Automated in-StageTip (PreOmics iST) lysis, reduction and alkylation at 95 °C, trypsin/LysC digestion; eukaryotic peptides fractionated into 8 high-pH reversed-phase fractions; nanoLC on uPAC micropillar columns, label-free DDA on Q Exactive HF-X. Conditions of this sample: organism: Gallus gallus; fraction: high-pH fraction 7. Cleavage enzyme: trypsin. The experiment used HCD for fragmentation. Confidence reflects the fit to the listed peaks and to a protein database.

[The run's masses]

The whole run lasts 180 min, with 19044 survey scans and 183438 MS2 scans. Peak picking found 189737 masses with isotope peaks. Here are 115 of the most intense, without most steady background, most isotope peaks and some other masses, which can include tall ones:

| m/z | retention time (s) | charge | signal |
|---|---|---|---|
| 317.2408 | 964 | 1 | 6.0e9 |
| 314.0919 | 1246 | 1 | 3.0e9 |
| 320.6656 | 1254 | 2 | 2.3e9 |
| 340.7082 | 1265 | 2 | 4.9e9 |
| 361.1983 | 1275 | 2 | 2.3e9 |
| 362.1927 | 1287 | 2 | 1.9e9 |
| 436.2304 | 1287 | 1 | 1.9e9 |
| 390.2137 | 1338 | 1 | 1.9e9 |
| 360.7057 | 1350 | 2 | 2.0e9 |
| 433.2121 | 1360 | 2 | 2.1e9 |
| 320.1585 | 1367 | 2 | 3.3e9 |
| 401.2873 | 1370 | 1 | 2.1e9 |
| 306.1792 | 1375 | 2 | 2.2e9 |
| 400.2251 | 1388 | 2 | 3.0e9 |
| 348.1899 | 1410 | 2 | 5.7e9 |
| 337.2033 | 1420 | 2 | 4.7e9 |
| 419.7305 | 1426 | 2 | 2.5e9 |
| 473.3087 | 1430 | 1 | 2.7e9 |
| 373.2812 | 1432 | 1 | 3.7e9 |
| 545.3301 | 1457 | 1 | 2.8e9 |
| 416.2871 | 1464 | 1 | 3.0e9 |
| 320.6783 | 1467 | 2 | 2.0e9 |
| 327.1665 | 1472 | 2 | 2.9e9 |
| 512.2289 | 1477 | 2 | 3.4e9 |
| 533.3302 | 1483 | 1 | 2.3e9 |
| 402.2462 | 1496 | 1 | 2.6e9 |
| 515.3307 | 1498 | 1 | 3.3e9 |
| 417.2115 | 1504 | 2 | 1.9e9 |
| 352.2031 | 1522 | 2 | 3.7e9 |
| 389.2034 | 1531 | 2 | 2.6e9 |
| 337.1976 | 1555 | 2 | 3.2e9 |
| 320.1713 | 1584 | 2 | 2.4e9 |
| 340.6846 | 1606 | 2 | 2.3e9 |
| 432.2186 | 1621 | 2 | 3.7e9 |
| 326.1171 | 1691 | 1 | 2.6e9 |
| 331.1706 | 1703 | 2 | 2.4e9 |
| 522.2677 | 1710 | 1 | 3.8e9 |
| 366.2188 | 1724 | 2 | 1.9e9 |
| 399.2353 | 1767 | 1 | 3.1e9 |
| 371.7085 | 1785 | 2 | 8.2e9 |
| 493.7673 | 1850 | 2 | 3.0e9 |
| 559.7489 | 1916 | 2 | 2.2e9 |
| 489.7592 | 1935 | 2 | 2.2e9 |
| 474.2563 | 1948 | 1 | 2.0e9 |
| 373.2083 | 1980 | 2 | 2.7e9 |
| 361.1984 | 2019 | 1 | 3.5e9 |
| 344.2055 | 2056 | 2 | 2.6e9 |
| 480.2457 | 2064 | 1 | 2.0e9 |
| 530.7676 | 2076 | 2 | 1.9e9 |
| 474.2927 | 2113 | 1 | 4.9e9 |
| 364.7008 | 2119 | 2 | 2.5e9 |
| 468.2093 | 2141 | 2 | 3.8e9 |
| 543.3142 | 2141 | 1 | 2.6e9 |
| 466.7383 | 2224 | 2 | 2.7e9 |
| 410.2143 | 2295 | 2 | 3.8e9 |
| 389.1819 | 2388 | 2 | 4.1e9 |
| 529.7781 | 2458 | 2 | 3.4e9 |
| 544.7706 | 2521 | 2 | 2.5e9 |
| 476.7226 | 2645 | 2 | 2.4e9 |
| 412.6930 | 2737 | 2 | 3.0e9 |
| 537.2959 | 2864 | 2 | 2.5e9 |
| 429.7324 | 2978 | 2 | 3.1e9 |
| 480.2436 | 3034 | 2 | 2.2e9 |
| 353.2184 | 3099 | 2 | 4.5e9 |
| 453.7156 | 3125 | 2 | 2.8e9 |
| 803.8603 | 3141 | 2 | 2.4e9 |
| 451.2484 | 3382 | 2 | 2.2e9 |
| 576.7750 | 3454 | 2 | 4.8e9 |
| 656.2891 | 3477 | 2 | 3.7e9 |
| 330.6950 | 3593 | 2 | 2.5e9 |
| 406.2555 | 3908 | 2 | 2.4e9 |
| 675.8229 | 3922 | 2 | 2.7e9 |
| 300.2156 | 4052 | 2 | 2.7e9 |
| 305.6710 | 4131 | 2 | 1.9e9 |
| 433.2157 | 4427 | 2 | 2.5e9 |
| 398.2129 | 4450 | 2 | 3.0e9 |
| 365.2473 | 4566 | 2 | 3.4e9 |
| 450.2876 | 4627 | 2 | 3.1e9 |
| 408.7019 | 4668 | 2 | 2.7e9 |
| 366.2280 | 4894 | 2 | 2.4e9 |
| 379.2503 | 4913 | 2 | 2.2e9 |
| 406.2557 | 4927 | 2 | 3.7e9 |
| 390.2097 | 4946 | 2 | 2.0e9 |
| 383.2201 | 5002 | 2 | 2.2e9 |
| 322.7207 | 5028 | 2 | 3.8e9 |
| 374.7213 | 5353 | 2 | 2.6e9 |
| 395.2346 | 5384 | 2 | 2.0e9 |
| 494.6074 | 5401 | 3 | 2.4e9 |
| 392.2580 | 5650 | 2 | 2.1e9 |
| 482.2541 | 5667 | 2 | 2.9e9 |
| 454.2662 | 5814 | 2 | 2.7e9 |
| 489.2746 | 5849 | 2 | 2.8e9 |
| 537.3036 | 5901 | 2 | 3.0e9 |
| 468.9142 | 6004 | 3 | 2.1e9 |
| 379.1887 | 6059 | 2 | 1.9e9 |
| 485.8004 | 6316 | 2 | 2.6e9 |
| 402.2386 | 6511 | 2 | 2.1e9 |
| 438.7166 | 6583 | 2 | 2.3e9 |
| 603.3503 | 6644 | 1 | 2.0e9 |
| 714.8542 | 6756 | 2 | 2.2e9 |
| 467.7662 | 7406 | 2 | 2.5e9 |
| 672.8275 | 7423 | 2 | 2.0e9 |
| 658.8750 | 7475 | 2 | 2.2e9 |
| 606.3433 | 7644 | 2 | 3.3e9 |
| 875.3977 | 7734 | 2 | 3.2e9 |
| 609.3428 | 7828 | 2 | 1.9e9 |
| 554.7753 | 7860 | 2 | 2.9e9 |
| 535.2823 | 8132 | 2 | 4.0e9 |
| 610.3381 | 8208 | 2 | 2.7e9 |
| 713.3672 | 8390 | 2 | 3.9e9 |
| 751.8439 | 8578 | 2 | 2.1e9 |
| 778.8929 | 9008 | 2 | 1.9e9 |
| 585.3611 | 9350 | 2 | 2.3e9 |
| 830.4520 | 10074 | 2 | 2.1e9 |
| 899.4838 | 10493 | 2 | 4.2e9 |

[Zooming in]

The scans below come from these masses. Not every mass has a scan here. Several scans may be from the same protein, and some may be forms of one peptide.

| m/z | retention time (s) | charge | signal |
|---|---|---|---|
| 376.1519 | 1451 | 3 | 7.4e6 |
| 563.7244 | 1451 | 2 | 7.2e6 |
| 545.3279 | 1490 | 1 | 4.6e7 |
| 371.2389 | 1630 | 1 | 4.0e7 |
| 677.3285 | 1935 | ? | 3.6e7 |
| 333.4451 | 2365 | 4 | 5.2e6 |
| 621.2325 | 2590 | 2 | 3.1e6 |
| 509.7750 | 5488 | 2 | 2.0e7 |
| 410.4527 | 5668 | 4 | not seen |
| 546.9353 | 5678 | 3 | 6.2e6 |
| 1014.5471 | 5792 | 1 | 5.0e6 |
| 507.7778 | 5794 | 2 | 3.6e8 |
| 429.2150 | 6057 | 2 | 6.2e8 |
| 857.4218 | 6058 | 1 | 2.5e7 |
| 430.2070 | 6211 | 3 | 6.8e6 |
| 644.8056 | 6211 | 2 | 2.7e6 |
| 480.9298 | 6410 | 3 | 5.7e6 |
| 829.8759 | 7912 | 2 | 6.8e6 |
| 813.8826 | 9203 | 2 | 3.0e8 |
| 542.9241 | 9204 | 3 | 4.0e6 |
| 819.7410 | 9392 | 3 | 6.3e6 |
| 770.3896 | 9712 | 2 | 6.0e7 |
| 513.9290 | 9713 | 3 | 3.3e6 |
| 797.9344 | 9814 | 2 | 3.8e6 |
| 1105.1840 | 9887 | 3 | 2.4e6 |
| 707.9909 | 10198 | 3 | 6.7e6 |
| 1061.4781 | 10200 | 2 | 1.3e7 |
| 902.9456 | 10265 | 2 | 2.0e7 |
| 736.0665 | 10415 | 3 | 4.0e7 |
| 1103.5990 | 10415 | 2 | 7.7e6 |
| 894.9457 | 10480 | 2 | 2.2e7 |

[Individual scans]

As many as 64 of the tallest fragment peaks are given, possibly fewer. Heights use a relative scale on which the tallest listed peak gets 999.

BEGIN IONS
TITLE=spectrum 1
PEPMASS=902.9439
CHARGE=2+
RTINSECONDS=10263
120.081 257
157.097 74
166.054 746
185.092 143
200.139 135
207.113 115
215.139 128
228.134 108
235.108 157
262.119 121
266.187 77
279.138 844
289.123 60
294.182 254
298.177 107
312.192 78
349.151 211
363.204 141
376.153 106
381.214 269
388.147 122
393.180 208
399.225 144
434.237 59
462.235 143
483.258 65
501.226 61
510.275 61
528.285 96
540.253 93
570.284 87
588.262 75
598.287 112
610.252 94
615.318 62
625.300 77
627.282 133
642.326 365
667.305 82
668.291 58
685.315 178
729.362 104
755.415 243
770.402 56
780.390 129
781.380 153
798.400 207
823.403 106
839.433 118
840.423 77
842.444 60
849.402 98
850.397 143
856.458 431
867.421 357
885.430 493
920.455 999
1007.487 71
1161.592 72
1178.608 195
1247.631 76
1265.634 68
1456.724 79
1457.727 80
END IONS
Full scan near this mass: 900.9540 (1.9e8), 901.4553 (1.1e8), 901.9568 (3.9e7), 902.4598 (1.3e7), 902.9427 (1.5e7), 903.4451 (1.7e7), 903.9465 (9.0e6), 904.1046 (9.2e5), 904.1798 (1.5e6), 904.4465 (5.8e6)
Best match: SPITGNDLSPPVSFNLM(ox)
Certainty: 99%
From: Glycine--tRNA ligase (A0A8V1AAU9)
Labelled peaks:
m/z 920.455: y8
m/z 279.138: y2
m/z 166.054: y1
m/z 885.430: b9
m/z 856.458: y8-CH4SO
m/z 642.326: internal PPVSFN
m/z 867.421: b9-H2O
m/z 381.214: b4-H2O
m/z 120.081: Imm-F
m/z 294.182: internal PPV
m/z 349.151: internal SFN
m/z 393.180: y3
m/z 798.400: b8
m/z 1178.608: b12
m/z 685.315: b7
m/z 235.108: internal SF
m/z 781.380: b8-NH3
m/z 399.225: b4
m/z 462.235: internal SFNL
m/z 185.092: b2
m/z 200.139: internal NL-CO
m/z 627.282: y5
m/z 780.390: b8-H2O
m/z 215.139: y2-CH4SO
m/z 388.147: internal TGND
m/z 262.119: internal FN
m/z 207.113: internal SF-CO
m/z 598.287: internal PITGND
m/z 228.134: internal NL
m/z 298.177: b3
m/z 823.403: y7
m/z 376.153: y3-NH3
m/z 528.285: internal PPVSF
m/z 610.252: y5-NH3
m/z 540.253: y4
m/z 570.284: b6
m/z 667.305: b7-H2O
m/z 312.192: internal PIT
m/z 1247.631: b13-H2O
m/z 157.097: a2
m/z 1007.487: y9
m/z 1265.634: b13
m/z 483.258: internal PITGN
m/z 668.291: b7-NH3
m/z 770.402: a8

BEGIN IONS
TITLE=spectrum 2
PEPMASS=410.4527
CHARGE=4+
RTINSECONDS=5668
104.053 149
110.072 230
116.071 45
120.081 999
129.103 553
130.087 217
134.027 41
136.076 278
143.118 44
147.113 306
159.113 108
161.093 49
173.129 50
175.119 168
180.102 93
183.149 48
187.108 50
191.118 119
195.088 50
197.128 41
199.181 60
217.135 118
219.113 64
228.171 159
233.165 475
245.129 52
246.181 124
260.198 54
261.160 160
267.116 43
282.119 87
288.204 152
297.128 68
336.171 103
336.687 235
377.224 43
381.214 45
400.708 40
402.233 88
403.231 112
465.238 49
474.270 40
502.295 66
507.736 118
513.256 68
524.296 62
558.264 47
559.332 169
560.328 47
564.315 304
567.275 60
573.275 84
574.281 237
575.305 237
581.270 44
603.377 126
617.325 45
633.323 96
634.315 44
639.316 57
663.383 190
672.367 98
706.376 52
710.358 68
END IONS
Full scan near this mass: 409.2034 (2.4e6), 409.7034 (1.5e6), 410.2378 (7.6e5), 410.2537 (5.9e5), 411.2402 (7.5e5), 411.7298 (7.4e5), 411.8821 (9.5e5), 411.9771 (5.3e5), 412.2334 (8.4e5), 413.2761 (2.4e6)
Best match: TSGHVDK(cam)FADFMVK
Certainty: 35%
Also possible: TSGH(cam)VDKFADFMVK, 15%; (cam)-TSGHVDKFADFMVK, 15%
The site of the modification is ambiguous.
From: Glycine--tRNA ligase (A0A8V1AAU9), if the peptide is right
Labelled peaks for the first candidate:
m/z 120.081: Imm-F
m/z 129.103: y1-H2O
m/z 147.113: y1
m/z 110.072: Imm-H
m/z 130.087: y1-NH3
m/z 228.171: y2-H2O
m/z 104.053: Imm-M
m/z 246.181: y2
m/z 282.119: internal SGH
m/z 710.358: y6
m/z 513.256: y13+++
m/z 524.296: y4
m/z 639.316: y5
m/z 161.093: a2
m/z 465.238: y11+++
m/z 558.264: b10++
m/z 377.224: y3

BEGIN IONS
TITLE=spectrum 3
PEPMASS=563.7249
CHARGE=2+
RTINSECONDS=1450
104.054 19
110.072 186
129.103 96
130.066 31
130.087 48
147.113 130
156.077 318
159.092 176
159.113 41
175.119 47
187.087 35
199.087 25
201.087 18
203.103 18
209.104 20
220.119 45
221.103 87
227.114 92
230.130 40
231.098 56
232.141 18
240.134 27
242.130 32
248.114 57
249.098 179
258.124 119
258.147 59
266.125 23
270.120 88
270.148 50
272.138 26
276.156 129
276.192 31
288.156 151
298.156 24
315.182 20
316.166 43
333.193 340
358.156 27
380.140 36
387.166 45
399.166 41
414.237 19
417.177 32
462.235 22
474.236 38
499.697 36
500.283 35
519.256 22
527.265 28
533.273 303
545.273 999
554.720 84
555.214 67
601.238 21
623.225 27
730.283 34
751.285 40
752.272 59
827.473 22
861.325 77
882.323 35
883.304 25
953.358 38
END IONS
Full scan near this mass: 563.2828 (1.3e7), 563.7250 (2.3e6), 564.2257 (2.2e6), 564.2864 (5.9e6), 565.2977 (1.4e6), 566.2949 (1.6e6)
Best match: QHMENEMAH
Certainty: 99%
From: Glycine--tRNA ligase (A0A8V1AAU9)
Labelled peaks:
m/z 156.077: y1
m/z 110.072: Imm-H
m/z 249.098: b2-NH3
m/z 227.114: y2
m/z 554.720: p-H2O++
m/z 861.325: y7
m/z 555.214: p-NH3++
m/z 752.272: b6-NH3
m/z 248.114: b2-H2O
m/z 751.285: b6-H2O
m/z 953.358: b8-H2O
m/z 380.140: b3-NH3
m/z 499.697: y8++
m/z 882.323: b7-H2O
m/z 730.283: y6
m/z 358.156: y3
m/z 623.225: b5-NH3
m/z 883.304: b7-NH3
m/z 266.125: b2
m/z 601.238: y5
m/z 209.104: y2-H2O
m/z 104.054: Imm-M

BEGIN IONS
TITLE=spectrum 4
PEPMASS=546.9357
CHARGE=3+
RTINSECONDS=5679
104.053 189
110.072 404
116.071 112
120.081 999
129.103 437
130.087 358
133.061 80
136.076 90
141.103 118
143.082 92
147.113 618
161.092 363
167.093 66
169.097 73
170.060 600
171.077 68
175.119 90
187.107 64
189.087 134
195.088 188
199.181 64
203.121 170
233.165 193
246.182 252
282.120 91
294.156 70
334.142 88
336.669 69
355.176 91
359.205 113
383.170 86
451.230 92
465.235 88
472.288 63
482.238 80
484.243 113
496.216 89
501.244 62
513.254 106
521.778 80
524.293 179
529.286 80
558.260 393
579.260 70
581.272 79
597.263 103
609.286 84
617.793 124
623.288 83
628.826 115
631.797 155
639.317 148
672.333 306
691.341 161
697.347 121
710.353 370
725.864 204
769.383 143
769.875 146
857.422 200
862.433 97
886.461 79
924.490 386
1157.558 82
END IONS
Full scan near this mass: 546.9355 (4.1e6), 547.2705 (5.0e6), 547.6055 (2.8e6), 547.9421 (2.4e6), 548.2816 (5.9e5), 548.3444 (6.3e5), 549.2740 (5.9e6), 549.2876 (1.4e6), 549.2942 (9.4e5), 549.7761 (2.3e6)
Best match: TSGHVDK(cam)FADFMVK
Certainty: 90%
From: Glycine--tRNA ligase (A0A8V1AAU9)
Labelled peaks:
m/z 120.081: Imm-F
m/z 147.113: y1
m/z 129.103: y1-H2O
m/z 110.072: Imm-H
m/z 558.260: b10++
m/z 710.353: y6
m/z 161.092: a2
m/z 130.087: y1-NH3
m/z 246.182: y2
m/z 725.864: y12++
m/z 857.422: y7
m/z 104.053: Imm-M
m/z 195.088: internal GH
m/z 524.293: y4
m/z 631.797: b11++
m/z 639.317: y5
m/z 769.383: y13++
m/z 189.087: b2
m/z 697.347: y11++
m/z 628.826: y10++
m/z 484.243: y12+++
m/z 513.254: y8-NH3++
m/z 597.263: b6
m/z 355.176: a4
m/z 282.120: internal SGH
m/z 334.142: internal FAD
m/z 465.235: b8++
m/z 383.170: b4
m/z 623.288: b11-NH3++
m/z 1157.558: y9
m/z 482.238: b5
m/z 521.778: y8++
m/z 294.156: internal GHV
m/z 579.260: b6-H2O
m/z 171.077: b2-H2O
m/z 167.093: internal GH-CO

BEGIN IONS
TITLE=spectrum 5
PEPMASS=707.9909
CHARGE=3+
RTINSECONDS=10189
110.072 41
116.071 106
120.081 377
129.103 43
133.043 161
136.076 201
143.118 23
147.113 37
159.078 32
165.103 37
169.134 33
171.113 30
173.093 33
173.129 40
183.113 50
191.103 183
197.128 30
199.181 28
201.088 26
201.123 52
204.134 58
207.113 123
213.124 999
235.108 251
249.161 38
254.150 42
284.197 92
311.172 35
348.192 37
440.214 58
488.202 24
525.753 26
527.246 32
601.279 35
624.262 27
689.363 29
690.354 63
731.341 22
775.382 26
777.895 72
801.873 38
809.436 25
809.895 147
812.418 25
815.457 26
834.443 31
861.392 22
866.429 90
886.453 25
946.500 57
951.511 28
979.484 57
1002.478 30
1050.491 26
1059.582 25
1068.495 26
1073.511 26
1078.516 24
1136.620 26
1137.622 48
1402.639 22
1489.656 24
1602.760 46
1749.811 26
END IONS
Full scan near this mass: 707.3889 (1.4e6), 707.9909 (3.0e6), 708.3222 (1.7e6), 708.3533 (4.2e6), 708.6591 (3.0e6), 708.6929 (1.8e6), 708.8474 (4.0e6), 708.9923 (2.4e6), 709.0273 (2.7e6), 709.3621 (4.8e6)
Best match: ISAEEALQHPYFTDFC(cam)PP
Certainty: 90%
From: Cell division protein kinase 5 (Cdk5, B6E1W1)
Labelled peaks:
m/z 213.124: y2
m/z 120.081: Imm-F
m/z 136.076: Imm-Y
m/z 133.043: Imm-C(cam)
m/z 116.071: y1
m/z 979.484: b9
m/z 201.123: b2
m/z 183.113: b2-H2O
m/z 1602.760: b14
m/z 254.150: b3-H2O
m/z 110.072: Imm-H
m/z 173.129: a2
m/z 801.873: b14++
m/z 601.279: b6
m/z 173.093: internal AE-CO
m/z 159.078: internal SA
m/z 624.262: internal PYFTD
m/z 201.088: internal AE
m/z 1749.811: b15
m/z 861.392: y14++

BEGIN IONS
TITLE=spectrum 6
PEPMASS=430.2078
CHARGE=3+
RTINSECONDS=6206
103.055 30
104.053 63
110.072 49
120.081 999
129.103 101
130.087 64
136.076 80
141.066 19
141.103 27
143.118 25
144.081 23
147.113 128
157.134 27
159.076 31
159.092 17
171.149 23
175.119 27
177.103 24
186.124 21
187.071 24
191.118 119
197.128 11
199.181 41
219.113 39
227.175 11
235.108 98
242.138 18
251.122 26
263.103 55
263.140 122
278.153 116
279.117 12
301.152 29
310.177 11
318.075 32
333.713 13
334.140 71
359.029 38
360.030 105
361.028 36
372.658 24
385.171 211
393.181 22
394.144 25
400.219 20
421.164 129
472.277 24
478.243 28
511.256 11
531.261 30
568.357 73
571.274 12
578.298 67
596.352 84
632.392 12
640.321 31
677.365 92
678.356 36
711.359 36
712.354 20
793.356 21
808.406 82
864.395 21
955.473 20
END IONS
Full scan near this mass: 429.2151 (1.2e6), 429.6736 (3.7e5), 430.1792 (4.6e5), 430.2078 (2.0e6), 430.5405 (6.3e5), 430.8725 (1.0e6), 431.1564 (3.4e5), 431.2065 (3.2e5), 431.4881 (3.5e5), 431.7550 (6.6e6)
Best match: FADFMVK(cam)DMK
Certainty: 75%
From: Glycine--tRNA ligase (A0A8V1AAU9), if the peptide is right
Labelled peaks:
m/z 120.081: Imm-F
m/z 147.113: y1
m/z 191.118: a2
m/z 278.153: y2
m/z 129.103: y1-H2O
m/z 235.108: internal DF-CO
m/z 677.365: y5
m/z 808.406: y6
m/z 334.140: b3
m/z 578.298: y4
m/z 130.087: y1-NH3
m/z 104.053: Imm-M
m/z 263.103: internal DF
m/z 219.113: b2
m/z 159.076: internal AD-CO
m/z 531.261: internal MVK(cam)D
m/z 301.152: internal K(cam)D
m/z 478.243: y7++
m/z 251.122: internal FM-CO
m/z 394.144: internal DFM
m/z 187.071: internal AD
m/z 393.181: y3
m/z 400.219: internal VK(cam)D
m/z 955.473: y7
m/z 571.274: y9++
m/z 279.117: internal FM

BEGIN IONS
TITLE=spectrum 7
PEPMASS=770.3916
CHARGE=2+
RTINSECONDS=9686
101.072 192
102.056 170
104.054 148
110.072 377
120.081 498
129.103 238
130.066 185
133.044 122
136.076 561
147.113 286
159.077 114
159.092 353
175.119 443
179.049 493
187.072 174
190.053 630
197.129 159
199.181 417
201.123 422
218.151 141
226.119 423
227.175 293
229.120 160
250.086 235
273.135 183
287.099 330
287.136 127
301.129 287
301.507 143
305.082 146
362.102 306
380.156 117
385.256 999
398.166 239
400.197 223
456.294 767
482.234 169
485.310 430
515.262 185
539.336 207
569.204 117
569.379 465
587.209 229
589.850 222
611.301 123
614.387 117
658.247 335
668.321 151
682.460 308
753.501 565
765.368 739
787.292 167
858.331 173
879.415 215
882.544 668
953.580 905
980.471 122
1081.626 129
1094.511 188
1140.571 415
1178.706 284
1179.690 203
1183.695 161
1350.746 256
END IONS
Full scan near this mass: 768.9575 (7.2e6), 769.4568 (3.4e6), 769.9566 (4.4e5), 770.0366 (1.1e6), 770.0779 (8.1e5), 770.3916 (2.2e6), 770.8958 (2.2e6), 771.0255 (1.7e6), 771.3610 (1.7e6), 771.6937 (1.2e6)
Best match: (ac)-M(ox)DGPQAEALLAPLR
Certainty: 90%
From: Glycine--tRNA ligase (A0A8V1AAU9)
Labelled peaks:
m/z 385.256: y3
m/z 953.580: y9
m/z 456.294: y4
m/z 882.544: y8
m/z 190.053: b1
m/z 753.501: y7
m/z 569.379: y5
m/z 175.119: y1
m/z 226.119: internal PQ
m/z 199.181: internal LL-CO
m/z 658.247: b6
m/z 682.460: y6
m/z 362.102: b3
m/z 227.175: internal LL
m/z 1350.746: y13
m/z 398.166: internal DGPQ
m/z 587.209: b5
m/z 589.850: y11++
m/z 101.072: Imm-Q
m/z 858.331: b8
m/z 102.056: Imm-E
m/z 787.292: b7
m/z 104.054: Imm-M
m/z 305.082: b2
m/z 569.204: b5-H2O

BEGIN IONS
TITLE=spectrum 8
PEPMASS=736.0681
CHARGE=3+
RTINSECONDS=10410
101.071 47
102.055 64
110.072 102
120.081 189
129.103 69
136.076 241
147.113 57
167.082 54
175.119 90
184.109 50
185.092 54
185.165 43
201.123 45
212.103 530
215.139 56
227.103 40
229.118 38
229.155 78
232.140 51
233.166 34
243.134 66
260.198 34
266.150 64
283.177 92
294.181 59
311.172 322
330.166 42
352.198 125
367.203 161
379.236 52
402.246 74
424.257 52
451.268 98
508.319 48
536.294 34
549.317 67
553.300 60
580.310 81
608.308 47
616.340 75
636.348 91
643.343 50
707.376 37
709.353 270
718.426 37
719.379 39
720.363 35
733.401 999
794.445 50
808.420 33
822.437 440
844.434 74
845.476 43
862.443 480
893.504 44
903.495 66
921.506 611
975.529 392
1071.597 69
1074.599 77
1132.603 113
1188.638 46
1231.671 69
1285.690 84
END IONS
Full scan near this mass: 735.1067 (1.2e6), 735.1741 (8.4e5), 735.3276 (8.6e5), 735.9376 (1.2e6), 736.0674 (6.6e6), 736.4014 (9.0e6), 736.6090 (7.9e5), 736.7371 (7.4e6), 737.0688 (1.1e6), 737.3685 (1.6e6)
Best match: TLHVEEIVPNVIEPSFGIGR
Certainty: 99%
From: Glycine--tRNA ligase (A0A8V1AAU9)
Labelled peaks:
m/z 733.401: y7
m/z 921.506: b8
m/z 212.103: internal PN
m/z 862.443: y8
m/z 822.437: b7
m/z 975.529: y9
m/z 311.172: internal VPN
m/z 709.353: b6
m/z 120.081: Imm-F
m/z 367.203: y7++
m/z 352.198: b3
m/z 1132.603: b10
m/z 110.072: Imm-H
m/z 451.268: b4
m/z 636.348: y6
m/z 175.119: y1
m/z 1285.690: y12
m/z 580.310: b5
m/z 1074.599: y10
m/z 616.340: b11++
m/z 844.434: y8-H2O
m/z 402.246: y4
m/z 1231.671: b11
m/z 549.317: y5
m/z 903.495: b8-H2O
m/z 243.134: internal EI
m/z 102.055: Imm-E
m/z 553.300: internal PNVIE
m/z 215.139: b2
m/z 167.082: internal PS-H2O
m/z 185.092: internal PS
m/z 424.257: internal IVPN
m/z 232.140: y2
m/z 794.445: a7
m/z 184.109: internal PN-CO
m/z 1188.638: y11
m/z 201.123: internal VE-CO
m/z 893.504: a8
m/z 227.103: internal EP
m/z 229.118: internal VE

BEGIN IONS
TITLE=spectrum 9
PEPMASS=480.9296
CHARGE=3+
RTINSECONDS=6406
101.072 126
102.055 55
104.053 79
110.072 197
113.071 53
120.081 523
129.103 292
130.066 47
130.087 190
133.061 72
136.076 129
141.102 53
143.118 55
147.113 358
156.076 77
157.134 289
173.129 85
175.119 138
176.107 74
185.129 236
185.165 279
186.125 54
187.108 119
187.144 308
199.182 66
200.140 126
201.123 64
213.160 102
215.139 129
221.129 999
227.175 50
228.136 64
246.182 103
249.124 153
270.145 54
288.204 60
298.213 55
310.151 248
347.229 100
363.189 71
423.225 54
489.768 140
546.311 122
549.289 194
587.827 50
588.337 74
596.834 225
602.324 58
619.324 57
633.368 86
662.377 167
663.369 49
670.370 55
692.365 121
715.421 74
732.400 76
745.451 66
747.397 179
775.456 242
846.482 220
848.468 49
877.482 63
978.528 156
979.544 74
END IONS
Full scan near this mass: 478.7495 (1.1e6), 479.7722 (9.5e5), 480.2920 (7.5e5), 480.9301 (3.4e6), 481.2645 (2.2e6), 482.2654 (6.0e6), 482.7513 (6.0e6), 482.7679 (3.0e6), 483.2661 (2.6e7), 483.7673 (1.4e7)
Best match: TFTLTK(cam)DMVTVK
Certainty: 75%
From: Glycine--tRNA ligase (A0A8V1AAU9), if the peptide is right
Labelled peaks:
m/z 221.129: a2
m/z 120.081: Imm-F
m/z 147.113: y1
m/z 129.103: y1-H2O
m/z 596.834: y10++
m/z 130.087: y1-NH3
m/z 978.528: y8
m/z 249.124: b2
m/z 489.768: y8++
m/z 215.139: y4-NH3++
m/z 546.311: y9++
m/z 692.365: y6
m/z 246.182: y2
m/z 347.229: y3
m/z 173.129: internal VT-CO
m/z 104.053: Imm-M
m/z 732.400: b6-NH3
m/z 201.123: internal VT
m/z 877.482: y7
m/z 670.370: y11++
m/z 587.827: y10-H2O++

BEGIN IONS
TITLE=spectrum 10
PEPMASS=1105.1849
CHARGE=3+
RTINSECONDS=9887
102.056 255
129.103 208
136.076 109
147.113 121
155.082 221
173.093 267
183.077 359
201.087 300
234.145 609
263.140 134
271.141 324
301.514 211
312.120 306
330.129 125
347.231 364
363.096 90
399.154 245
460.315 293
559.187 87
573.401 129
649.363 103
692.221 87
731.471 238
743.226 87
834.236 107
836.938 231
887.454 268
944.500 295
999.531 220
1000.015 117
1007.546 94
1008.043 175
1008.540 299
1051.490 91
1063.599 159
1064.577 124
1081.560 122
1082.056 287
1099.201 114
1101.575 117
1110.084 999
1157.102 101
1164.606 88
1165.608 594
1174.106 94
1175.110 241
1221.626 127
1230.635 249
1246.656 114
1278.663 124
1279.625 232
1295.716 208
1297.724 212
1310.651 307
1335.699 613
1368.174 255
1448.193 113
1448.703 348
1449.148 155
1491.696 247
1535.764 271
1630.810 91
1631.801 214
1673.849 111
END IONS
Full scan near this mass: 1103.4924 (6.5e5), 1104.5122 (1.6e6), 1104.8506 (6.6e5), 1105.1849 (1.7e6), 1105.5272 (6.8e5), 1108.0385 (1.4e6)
Best match: no peptide assigned

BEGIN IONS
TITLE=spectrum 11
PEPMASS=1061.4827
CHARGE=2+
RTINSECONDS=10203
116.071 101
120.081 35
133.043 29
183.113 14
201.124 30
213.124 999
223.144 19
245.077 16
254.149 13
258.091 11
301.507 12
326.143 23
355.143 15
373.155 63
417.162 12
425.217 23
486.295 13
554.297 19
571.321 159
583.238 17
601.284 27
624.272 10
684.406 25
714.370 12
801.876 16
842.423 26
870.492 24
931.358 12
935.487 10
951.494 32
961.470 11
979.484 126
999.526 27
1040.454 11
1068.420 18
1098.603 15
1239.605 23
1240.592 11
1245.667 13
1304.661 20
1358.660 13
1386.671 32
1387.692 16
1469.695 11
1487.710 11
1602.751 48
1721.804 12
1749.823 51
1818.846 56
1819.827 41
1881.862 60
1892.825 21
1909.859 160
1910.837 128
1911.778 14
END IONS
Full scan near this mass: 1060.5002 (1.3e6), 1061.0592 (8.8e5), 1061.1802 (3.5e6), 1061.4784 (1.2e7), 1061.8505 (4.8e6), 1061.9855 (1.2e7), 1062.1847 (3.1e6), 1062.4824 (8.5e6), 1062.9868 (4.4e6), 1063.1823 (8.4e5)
The same neutral mass as scan 5, at another charge and at about the same time. Shared peaks include that scan's b2, b6, b9, b14, b14++, b15, y1 and y2.
Best match: ISAEEALQHPYFTDFC(cam)PP
Certainty: 99%
From: Cell division protein kinase 5 (Cdk5, B6E1W1)
Labelled peaks:
m/z 213.124: y2
m/z 1909.859: b16
m/z 979.484: b9
m/z 116.071: y1
m/z 373.155: y3
m/z 1881.862: a16
m/z 1749.823: b15
m/z 1602.751: b14
m/z 120.081: Imm-F
m/z 1386.671: b12
m/z 951.494: a9
m/z 201.124: b2
m/z 133.043: Imm-C(cam)
m/z 601.284: b6
m/z 842.423: b8
m/z 1239.605: b11
m/z 1892.825: b16-NH3
m/z 801.876: b14++
m/z 355.143: y3-H2O
m/z 183.113: b2-H2O
m/z 254.149: b3-H2O
m/z 714.370: b7
m/z 417.162: internal SAEE
m/z 1487.710: b13
m/z 258.091: internal C(cam)P
m/z 1469.695: b13-H2O
m/z 961.470: b9-H2O
m/z 624.272: internal PYFTD

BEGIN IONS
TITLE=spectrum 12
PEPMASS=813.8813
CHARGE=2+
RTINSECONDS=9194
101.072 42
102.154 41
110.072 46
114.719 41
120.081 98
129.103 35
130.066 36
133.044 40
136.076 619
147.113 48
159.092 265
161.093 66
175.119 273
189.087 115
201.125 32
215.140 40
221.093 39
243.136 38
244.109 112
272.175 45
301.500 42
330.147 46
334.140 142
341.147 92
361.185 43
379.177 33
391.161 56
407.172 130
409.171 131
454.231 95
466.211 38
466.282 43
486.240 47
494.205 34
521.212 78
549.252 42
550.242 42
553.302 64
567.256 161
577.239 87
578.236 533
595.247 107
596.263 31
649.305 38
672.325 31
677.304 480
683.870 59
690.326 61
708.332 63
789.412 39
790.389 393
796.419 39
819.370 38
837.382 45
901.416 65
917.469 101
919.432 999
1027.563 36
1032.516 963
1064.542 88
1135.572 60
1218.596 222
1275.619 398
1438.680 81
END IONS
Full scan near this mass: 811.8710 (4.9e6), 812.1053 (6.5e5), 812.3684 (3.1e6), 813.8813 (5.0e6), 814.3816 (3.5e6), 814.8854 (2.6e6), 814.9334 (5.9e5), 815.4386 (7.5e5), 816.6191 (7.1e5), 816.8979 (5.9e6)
Best match: TSYGWIEIVGC(cam)ADR
Certainty: 99%
From: Glycine--tRNA ligase (A0A8V1AAU9)
Labelled peaks:
m/z 919.432: y8
m/z 1032.516: y9
m/z 136.076: Imm-Y
m/z 578.236: y5
m/z 677.304: y6
m/z 1275.619: y11
m/z 790.389: y7
m/z 175.119: y1
m/z 159.092: Imm-W
m/z 1218.596: y10
m/z 567.256: a5
m/z 334.140: b3-H2O
m/z 409.171: b4
m/z 407.172: internal YGW
m/z 189.087: b2
m/z 244.109: internal GW
m/z 595.247: b5
m/z 577.239: b5-H2O
m/z 1438.680: y12
m/z 521.212: y4
m/z 161.093: a2
m/z 901.416: y8-H2O
m/z 708.332: b6
m/z 690.326: b6-H2O
m/z 391.161: b4-H2O
m/z 837.382: b7
m/z 361.185: y3
m/z 133.044: Imm-C(cam)
m/z 215.140: internal IE-CO
m/z 221.093: internal YG
m/z 819.370: b7-H2O
m/z 243.136: internal IE
m/z 494.205: internal SYGW

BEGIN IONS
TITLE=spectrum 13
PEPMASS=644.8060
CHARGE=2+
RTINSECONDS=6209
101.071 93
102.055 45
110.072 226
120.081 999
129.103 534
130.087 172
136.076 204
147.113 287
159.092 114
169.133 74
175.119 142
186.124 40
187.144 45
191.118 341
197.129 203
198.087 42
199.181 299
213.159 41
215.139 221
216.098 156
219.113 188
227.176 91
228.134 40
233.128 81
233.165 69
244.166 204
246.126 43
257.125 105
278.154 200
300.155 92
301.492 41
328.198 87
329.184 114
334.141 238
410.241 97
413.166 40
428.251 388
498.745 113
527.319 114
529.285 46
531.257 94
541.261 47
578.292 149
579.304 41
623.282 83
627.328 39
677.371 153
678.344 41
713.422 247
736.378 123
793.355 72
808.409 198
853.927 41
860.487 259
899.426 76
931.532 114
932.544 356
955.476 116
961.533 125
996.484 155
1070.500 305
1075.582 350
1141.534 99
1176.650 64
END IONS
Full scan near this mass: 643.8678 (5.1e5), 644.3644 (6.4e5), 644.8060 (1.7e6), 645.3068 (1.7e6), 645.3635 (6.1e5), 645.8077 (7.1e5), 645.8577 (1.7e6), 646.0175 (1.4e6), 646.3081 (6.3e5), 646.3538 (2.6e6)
Best match: FADFMVK(cam)DMK
Certainty: 70%
From: Glycine--tRNA ligase (A0A8V1AAU9), if the peptide is right
Labelled peaks:
m/z 120.081: Imm-F
m/z 129.103: y1-H2O
m/z 191.118: a2
m/z 1070.500: y8
m/z 147.113: y1
m/z 334.141: b3
m/z 278.154: y2
m/z 808.409: y6
m/z 219.113: b2
m/z 130.087: y1-NH3
m/z 677.371: y5
m/z 578.292: y4
m/z 955.476: y7
m/z 1141.534: y9
m/z 531.257: internal MVK(cam)D

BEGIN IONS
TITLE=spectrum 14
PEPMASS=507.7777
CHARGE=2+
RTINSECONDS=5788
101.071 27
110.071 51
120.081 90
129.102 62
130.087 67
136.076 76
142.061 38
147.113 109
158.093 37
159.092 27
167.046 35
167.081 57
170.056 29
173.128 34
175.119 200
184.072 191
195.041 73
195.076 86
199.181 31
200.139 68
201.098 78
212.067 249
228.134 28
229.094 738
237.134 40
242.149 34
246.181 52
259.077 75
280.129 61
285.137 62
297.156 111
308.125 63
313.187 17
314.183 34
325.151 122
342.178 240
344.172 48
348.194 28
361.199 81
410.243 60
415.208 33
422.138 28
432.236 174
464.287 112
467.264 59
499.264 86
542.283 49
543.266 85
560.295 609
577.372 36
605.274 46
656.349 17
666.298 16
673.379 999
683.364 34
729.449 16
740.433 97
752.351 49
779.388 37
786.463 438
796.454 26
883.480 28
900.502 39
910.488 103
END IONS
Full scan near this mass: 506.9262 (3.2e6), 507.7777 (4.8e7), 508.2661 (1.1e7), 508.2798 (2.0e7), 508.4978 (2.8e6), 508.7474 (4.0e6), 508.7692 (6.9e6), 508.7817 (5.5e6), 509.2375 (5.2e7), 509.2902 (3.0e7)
Best match: NNIIQAWR
Certainty: 99%
From: Glycine--tRNA ligase (A0A8V1AAU9)
Labelled peaks:
m/z 673.379: y5
m/z 229.094: b2
m/z 560.295: y4
m/z 786.463: y6
m/z 212.067: b2-NH3
m/z 342.178: b3
m/z 175.119: y1
m/z 432.236: y3
m/z 325.151: b3-NH3
m/z 499.264: p-NH3++
m/z 543.266: y4-NH3
m/z 361.199: y2
m/z 201.098: a2
m/z 200.139: internal NI-CO
m/z 542.283: y4-H2O
m/z 344.172: y2-NH3
m/z 900.502: y7
m/z 158.093: y1-NH3
m/z 242.149: internal IQ
m/z 314.183: a3
m/z 415.208: y3-NH3
m/z 228.134: internal NI
m/z 883.480: y7-NH3
m/z 101.071: Imm-Q
m/z 159.092: Imm-W
m/z 656.349: y5-NH3
m/z 313.187: internal IQA

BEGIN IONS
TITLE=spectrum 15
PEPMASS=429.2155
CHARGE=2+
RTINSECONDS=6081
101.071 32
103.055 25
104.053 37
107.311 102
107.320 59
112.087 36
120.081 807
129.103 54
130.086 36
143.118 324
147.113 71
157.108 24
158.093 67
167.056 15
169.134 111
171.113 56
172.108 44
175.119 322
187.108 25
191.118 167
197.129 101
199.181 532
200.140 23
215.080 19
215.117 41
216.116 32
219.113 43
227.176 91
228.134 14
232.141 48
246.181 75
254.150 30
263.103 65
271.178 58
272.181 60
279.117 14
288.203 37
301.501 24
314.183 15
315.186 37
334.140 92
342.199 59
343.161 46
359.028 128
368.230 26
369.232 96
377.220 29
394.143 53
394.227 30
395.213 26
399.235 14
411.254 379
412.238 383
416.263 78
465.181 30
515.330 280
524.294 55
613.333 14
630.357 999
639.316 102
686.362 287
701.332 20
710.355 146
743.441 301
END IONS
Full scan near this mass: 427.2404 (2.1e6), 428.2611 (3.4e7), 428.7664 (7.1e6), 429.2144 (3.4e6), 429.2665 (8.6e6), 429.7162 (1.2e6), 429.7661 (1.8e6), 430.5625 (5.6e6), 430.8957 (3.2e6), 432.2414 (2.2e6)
Compared with scan 4, this peptide measures about 781.37 Da lighter. Shared peaks include scan 4's y1, y2, y4, y5 and y6.
Best match: FADFMVK
Certainty: 99%
From: Glycine--tRNA ligase (A0A8V1AAU9)
Labelled peaks:
m/z 120.081: Imm-F
m/z 191.118: a2
m/z 710.355: y6
m/z 639.316: y5
m/z 334.140: b3
m/z 246.181: y2
m/z 147.113: y1
m/z 524.294: y4
m/z 129.103: y1-H2O
m/z 394.143: internal DFM
m/z 219.113: b2
m/z 104.053: Imm-M
m/z 130.086: y1-NH3
m/z 465.181: internal ADFM
m/z 377.220: y3

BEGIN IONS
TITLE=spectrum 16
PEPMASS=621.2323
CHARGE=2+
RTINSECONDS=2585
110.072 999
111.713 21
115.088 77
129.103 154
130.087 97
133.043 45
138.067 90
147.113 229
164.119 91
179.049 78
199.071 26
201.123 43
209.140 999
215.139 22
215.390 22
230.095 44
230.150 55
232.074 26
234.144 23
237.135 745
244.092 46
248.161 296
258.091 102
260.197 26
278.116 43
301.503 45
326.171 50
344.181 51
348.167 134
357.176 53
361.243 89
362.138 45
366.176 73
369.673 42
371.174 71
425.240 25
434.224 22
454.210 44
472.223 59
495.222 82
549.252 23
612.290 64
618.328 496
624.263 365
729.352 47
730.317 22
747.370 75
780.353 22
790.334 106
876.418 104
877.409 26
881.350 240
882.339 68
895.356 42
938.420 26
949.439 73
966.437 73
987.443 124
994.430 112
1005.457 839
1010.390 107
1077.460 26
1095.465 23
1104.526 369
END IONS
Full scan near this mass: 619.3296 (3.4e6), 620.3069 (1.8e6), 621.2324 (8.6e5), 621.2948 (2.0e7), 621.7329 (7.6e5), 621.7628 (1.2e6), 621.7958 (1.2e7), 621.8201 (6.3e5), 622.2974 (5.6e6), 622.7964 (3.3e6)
Best match: AC(cam)DC(cam)WDAESK
Certainty: 80%
From: Glycine--tRNA ligase (A0A8V1AAU9), if the peptide is right
Labelled peaks:
m/z 147.113: y1
m/z 129.103: y1-H2O
m/z 1010.390: y8
m/z 130.087: y1-NH3
m/z 133.043: Imm-C(cam)
m/z 895.356: y7
m/z 232.074: b2
m/z 234.144: y2
m/z 549.252: y5
m/z 434.224: y4

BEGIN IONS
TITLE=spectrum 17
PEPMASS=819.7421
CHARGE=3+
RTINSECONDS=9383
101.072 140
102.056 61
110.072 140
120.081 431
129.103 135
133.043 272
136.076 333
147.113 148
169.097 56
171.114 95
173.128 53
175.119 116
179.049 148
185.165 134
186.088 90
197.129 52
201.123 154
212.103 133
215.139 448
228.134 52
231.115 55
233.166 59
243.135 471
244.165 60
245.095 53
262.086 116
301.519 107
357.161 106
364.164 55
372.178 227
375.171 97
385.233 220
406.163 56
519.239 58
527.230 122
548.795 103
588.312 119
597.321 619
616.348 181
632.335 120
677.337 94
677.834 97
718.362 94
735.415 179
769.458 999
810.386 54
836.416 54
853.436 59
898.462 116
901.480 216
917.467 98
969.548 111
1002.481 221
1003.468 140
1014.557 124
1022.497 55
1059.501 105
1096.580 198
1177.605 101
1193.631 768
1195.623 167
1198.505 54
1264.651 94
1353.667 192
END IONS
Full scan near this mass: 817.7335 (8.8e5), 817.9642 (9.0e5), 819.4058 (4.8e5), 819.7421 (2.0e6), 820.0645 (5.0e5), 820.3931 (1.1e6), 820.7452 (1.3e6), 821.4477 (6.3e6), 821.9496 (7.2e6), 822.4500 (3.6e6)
Best match: not identified

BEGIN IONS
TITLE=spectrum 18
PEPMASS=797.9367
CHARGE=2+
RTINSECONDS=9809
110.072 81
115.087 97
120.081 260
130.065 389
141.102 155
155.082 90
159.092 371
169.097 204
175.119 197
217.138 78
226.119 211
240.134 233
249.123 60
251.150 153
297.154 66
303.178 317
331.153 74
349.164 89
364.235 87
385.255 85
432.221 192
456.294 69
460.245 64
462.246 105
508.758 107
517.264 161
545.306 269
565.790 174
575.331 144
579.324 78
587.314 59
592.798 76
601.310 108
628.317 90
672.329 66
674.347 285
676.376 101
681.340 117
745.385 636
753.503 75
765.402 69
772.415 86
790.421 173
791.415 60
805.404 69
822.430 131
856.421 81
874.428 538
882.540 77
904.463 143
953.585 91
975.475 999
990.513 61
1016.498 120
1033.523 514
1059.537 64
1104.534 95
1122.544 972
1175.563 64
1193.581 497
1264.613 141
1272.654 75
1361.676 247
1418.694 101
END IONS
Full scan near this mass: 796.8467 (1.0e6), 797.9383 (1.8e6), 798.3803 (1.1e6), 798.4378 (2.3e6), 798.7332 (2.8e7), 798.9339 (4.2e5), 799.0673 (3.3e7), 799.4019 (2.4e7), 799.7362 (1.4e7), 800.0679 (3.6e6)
Compared with scan 7, this peptide measures about 55.09 Da heavier. Recurring here: that scan's y1, y3, y4, y7, y8 and y9.
Best match: LMDGPQAEALLAPLR
Certainty: 75%
From: Glycine--tRNA ligase (A0A8V1AAU9), if the peptide is right
Labelled peaks:
m/z 1122.544: b11-NH3
m/z 1193.581: b12-NH3
m/z 175.119: y1
m/z 953.585: y9
m/z 385.255: y3
m/z 217.138: a2
m/z 882.540: y8
m/z 753.503: y7
m/z 456.294: y4

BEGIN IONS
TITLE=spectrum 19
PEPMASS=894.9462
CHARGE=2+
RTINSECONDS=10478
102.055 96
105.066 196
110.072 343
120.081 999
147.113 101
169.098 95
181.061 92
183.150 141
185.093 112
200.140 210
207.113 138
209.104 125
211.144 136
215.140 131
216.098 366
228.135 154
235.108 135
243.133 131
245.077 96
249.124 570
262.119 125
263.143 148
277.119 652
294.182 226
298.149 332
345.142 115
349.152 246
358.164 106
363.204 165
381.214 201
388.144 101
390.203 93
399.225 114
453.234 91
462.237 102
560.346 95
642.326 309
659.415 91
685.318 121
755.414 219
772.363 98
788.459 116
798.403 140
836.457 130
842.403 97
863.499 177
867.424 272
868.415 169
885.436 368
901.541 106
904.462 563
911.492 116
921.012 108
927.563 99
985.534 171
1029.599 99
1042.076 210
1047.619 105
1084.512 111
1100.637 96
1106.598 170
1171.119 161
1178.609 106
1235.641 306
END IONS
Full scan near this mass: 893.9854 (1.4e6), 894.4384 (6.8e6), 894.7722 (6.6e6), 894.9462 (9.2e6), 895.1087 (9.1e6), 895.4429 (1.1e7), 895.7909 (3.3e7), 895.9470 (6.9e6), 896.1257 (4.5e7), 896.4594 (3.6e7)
Against scan 1, the neutral mass is about 16.00 Da lighter. The peaks in common include that scan's b2, b4, b7, b8, b9 and b12. Moved by the same mass: that scan's y2 to 263.143, y8 to 904.462.
Best match: SPITGNDLSPPVSFNLM
Certainty: 90%
From: Glycine--tRNA ligase (A0A8V1AAU9)
Labelled peaks:
m/z 120.081: Imm-F
m/z 904.462: y8
m/z 885.436: b9
m/z 642.326: internal PPVSFN
m/z 867.424: b9-H2O
m/z 349.152: internal SFN
m/z 294.182: internal PPV
m/z 381.214: b4-H2O
m/z 868.415: b9-NH3
m/z 263.143: y2
m/z 798.403: b8
m/z 685.318: b7
m/z 399.225: b4
m/z 185.093: b2
m/z 1178.609: b12
m/z 462.237: internal SFNL
m/z 388.144: internal TGND

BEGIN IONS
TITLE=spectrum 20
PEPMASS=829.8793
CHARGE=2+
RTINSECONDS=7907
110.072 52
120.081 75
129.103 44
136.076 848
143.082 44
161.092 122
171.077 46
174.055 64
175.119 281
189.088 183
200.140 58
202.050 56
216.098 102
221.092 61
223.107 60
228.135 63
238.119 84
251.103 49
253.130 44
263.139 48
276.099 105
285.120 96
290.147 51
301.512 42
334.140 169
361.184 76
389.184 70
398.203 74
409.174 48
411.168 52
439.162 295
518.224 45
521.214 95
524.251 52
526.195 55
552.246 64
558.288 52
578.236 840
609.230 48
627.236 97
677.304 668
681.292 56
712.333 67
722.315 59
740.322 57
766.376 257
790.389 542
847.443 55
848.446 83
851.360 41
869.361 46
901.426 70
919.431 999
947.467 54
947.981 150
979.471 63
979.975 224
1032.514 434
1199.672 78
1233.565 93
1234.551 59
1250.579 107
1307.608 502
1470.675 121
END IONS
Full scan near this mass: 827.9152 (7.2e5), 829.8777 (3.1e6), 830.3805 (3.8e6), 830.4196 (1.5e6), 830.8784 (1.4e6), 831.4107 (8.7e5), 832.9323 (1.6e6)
Compared with scan 12, this peptide measures about 32.00 Da heavier. The peaks in common include that scan's y1, y3, y4, y5, y6, y7, y8 and y9. Moved by the same mass: scan 12's b5 to 627.236, b6 to 740.322, b7 to 869.361, y10 to 1250.579, y11 to 1307.608.
Best match: TSYGW(diox)IEIVGC(cam)ADR
Certainty: 90%
From: Glycine--tRNA ligase (A0A8V1AAU9)
Labelled peaks:
m/z 919.431: y8
m/z 136.076: Imm-Y
m/z 578.236: y5
m/z 677.304: y6
m/z 790.389: y7
m/z 1307.608: y11
m/z 1032.514: y9
m/z 439.162: internal YGW(diox)
m/z 175.119: y1
m/z 189.088: b2
m/z 334.140: b3-H2O
m/z 161.092: a2
m/z 1470.675: y12
m/z 1250.579: y10
m/z 276.099: internal GW(diox)
m/z 627.236: b5
m/z 521.214: y4
m/z 1233.565: y10-NH3
m/z 361.184: y3
m/z 389.184: internal GW(diox)I
m/z 901.426: y8-H2O
m/z 712.333: a6
m/z 552.246: internal YGW(diox)I
m/z 221.092: internal YG
m/z 223.107: internal SY-CO
m/z 722.315: b6-H2O
m/z 740.322: b6
m/z 526.195: internal SYGW(diox)
m/z 290.147: y2
m/z 251.103: internal SY
m/z 609.230: b5-H2O
m/z 409.174: b4
m/z 171.077: b2-H2O
m/z 869.361: b7
m/z 518.224: internal GW(diox)IE
m/z 851.360: b7-H2O

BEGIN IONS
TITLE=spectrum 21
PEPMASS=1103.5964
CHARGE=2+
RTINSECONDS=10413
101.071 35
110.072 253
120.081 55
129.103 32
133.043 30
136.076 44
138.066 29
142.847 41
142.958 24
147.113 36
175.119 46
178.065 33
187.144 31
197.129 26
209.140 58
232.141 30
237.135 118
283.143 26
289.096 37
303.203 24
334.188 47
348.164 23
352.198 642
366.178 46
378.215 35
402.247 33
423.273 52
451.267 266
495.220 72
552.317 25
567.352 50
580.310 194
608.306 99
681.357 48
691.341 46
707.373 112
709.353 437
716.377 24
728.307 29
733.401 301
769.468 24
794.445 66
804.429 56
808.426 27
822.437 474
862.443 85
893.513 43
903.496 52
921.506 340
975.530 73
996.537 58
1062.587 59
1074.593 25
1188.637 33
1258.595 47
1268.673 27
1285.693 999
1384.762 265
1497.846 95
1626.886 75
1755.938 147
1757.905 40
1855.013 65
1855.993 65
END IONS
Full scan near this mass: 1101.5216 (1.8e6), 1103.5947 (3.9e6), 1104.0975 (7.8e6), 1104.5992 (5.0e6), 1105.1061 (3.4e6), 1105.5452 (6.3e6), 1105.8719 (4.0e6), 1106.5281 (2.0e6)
The same neutral mass as scan 8, at another charge and at about the same time. Recurring here: that scan's y2, y4, y7, y8, y9, y10, y11 and y12.
Best match: TLHVEEIVPNVIEPSFGIGR
Certainty: 99%
From: Glycine--tRNA ligase (A0A8V1AAU9)
Labelled peaks:
m/z 1285.693: y12
m/z 352.198: b3
m/z 822.437: b7
m/z 709.353: b6
m/z 921.506: b8
m/z 733.401: y7
m/z 451.267: b4
m/z 1384.762: y13
m/z 110.072: Imm-H
m/z 580.310: b5
m/z 1755.938: y16
m/z 237.135: internal HV
m/z 1497.846: y14
m/z 862.443: y8
m/z 1626.886: y15
m/z 975.530: y9
m/z 495.220: internal HVEE
m/z 794.445: a7
m/z 1855.013: y17
m/z 996.537: y18++
m/z 209.140: internal HV-CO
m/z 804.429: b7-H2O
m/z 120.081: Imm-F
m/z 423.273: a4
m/z 903.496: b8-H2O
m/z 681.357: a6
m/z 334.188: b3-H2O
m/z 175.119: y1
m/z 691.341: b6-H2O
m/z 366.178: internal HVE
m/z 893.513: a8
m/z 402.247: y4
m/z 1188.637: y11
m/z 187.144: a2
m/z 232.141: y2
m/z 1268.673: y12-NH3
m/z 197.129: b2-H2O
m/z 1074.593: y10
m/z 552.317: a5
m/z 716.377: y7-NH3

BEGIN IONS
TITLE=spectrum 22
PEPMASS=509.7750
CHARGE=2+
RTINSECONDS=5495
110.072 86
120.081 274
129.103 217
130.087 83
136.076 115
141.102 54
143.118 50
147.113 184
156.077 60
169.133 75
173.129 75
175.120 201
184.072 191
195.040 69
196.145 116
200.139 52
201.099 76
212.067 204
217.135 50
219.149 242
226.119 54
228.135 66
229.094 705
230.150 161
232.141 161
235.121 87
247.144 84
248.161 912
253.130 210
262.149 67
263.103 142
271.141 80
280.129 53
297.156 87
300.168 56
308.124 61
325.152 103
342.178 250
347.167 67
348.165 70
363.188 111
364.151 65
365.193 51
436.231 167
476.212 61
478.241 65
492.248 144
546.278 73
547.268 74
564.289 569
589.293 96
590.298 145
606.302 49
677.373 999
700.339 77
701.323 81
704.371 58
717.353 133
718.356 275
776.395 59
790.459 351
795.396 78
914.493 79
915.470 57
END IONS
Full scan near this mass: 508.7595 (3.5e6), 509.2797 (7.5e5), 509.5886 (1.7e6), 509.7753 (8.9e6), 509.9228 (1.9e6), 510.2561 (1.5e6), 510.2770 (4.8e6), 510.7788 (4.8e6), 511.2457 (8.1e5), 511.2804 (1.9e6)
Compared with scan 14, this peptide measures about 3.99 Da heavier. Shared peaks include scan 14's b2, b3 and y1. Moved by the same mass: that scan's y2 to 365.193, y3 to 436.231, y4 to 564.289, y5 to 677.373, y6 to 790.459.
Best match: NNIIQAW(kyn)R
Certainty: 90%
From: Glycine--tRNA ligase (A0A8V1AAU9)
Labelled peaks:
m/z 677.373: y5
m/z 229.094: b2
m/z 564.289: y4
m/z 790.459: y6
m/z 342.178: b3
m/z 212.067: b2-NH3
m/z 175.120: y1
m/z 436.231: y3
m/z 325.152: b3-NH3
m/z 201.099: a2
m/z 547.268: y4-NH3
m/z 546.278: y4-H2O
m/z 348.165: y2-NH3
m/z 365.193: y2

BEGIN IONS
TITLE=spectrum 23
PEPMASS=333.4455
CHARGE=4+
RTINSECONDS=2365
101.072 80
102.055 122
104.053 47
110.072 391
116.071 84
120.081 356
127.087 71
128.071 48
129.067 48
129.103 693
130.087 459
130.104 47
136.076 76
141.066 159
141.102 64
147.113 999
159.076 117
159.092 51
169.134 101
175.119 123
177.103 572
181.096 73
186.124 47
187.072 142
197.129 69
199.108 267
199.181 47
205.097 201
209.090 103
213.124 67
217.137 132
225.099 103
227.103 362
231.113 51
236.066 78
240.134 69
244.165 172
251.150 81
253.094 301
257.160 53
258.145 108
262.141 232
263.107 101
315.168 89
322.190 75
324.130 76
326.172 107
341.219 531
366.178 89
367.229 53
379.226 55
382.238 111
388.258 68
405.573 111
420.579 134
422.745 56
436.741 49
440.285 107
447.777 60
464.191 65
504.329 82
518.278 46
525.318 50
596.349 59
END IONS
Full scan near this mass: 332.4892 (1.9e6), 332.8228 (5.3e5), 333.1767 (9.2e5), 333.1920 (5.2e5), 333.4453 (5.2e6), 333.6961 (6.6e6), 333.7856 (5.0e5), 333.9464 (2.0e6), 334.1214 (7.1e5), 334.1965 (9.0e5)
Best match: ADHLLK(cam)AHLQK
Certainty: 70%
From: Glycine--tRNA ligase (A0A8V1AAU9), if the peptide is right
Labelled peaks:
m/z 147.113: y1
m/z 129.103: y1-H2O
m/z 130.087: y1-NH3
m/z 110.072: Imm-H
m/z 187.072: b2
m/z 420.579: y10+++
m/z 159.076: a2
m/z 382.238: y9+++
m/z 258.145: y2-NH3
m/z 366.178: internal DHL
m/z 504.329: y8++
m/z 101.072: Imm-Q
m/z 324.130: b3
m/z 322.190: internal AHL
m/z 388.258: y3
m/z 447.777: y7++
m/z 596.349: y5
m/z 257.160: y2-H2O
m/z 525.318: y4

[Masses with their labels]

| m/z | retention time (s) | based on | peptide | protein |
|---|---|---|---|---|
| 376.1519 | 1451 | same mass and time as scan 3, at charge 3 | QHMENEMAH | Glycine--tRNA ligase (A0A8V1AAU9) |
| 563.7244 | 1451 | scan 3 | QHMENEMAH | Glycine--tRNA ligase (A0A8V1AAU9) |
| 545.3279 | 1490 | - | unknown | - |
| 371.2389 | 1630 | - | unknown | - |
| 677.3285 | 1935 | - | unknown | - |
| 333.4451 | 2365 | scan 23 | ADHLLK(cam)AHLQK (uncertain) | Glycine--tRNA ligase (A0A8V1AAU9), if the peptide is right |
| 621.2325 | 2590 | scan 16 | AC(cam)DC(cam)WDAESK (uncertain) | Glycine--tRNA ligase (A0A8V1AAU9), if the peptide is right |
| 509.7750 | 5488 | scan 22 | NNIIQAW(kyn)R | Glycine--tRNA ligase (A0A8V1AAU9) |
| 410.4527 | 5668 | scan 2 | TSGHVDK(cam)FADFMVK (only a guess) | Glycine--tRNA ligase (A0A8V1AAU9), if the peptide is right |
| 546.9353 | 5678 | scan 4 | TSGHVDK(cam)FADFMVK | Glycine--tRNA ligase (A0A8V1AAU9) |
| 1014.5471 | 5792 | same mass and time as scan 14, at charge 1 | NNIIQAWR | Glycine--tRNA ligase (A0A8V1AAU9) |
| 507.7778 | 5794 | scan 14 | NNIIQAWR | Glycine--tRNA ligase (A0A8V1AAU9) |
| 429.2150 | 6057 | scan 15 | FADFMVK | Glycine--tRNA ligase (A0A8V1AAU9) |
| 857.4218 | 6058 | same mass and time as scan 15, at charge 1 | FADFMVK | Glycine--tRNA ligase (A0A8V1AAU9) |
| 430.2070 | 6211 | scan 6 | FADFMVK(cam)DMK (uncertain) | Glycine--tRNA ligase (A0A8V1AAU9), if the peptide is right |
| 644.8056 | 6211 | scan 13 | FADFMVK(cam)DMK (uncertain) | Glycine--tRNA ligase (A0A8V1AAU9), if the peptide is right |
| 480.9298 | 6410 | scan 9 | TFTLTK(cam)DMVTVK (uncertain) | Glycine--tRNA ligase (A0A8V1AAU9), if the peptide is right |
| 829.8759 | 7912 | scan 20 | TSYGW(diox)IEIVGC(cam)ADR | Glycine--tRNA ligase (A0A8V1AAU9) |
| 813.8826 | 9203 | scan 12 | TSYGWIEIVGC(cam)ADR | Glycine--tRNA ligase (A0A8V1AAU9) |
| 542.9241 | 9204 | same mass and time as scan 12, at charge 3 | TSYGWIEIVGC(cam)ADR | Glycine--tRNA ligase (A0A8V1AAU9) |
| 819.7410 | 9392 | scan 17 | unknown | - |
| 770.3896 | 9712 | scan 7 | (ac)-M(ox)DGPQAEALLAPLR | Glycine--tRNA ligase (A0A8V1AAU9) |
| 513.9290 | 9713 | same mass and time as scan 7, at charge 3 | (ac)-M(ox)DGPQAEALLAPLR | Glycine--tRNA ligase (A0A8V1AAU9) |
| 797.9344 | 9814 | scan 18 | LMDGPQAEALLAPLR (uncertain) | Glycine--tRNA ligase (A0A8V1AAU9), if the peptide is right |
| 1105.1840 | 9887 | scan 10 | unknown | - |
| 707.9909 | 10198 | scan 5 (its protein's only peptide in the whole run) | ISAEEALQHPYFTDFC(cam)PP | Cdk5 (rests on one peptide) |
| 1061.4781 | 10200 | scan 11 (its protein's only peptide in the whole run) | ISAEEALQHPYFTDFC(cam)PP | Cdk5 (rests on one peptide) |
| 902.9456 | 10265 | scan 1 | SPITGNDLSPPVSFNLM(ox) | Glycine--tRNA ligase (A0A8V1AAU9) |
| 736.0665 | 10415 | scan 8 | TLHVEEIVPNVIEPSFGIGR | Glycine--tRNA ligase (A0A8V1AAU9) |
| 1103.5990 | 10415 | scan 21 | TLHVEEIVPNVIEPSFGIGR | Glycine--tRNA ligase (A0A8V1AAU9) |
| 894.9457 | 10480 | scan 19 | SPITGNDLSPPVSFNLM | Glycine--tRNA ligase (A0A8V1AAU9) |

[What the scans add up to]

- Scans 1, 3, 4, 7, 8, 12, 14, 15, 19, 20, 21 and 22: 8 peptides of Glycine--tRNA ligase (A0A8V1AAU9). These scans cover residues 41-54, 145-152, 177-190, 251-267, 417-425, 437-450 and 558-577 of its 733 residues. Scans 2, 6, 9, 13, 16, 18 and 23 may belong here too.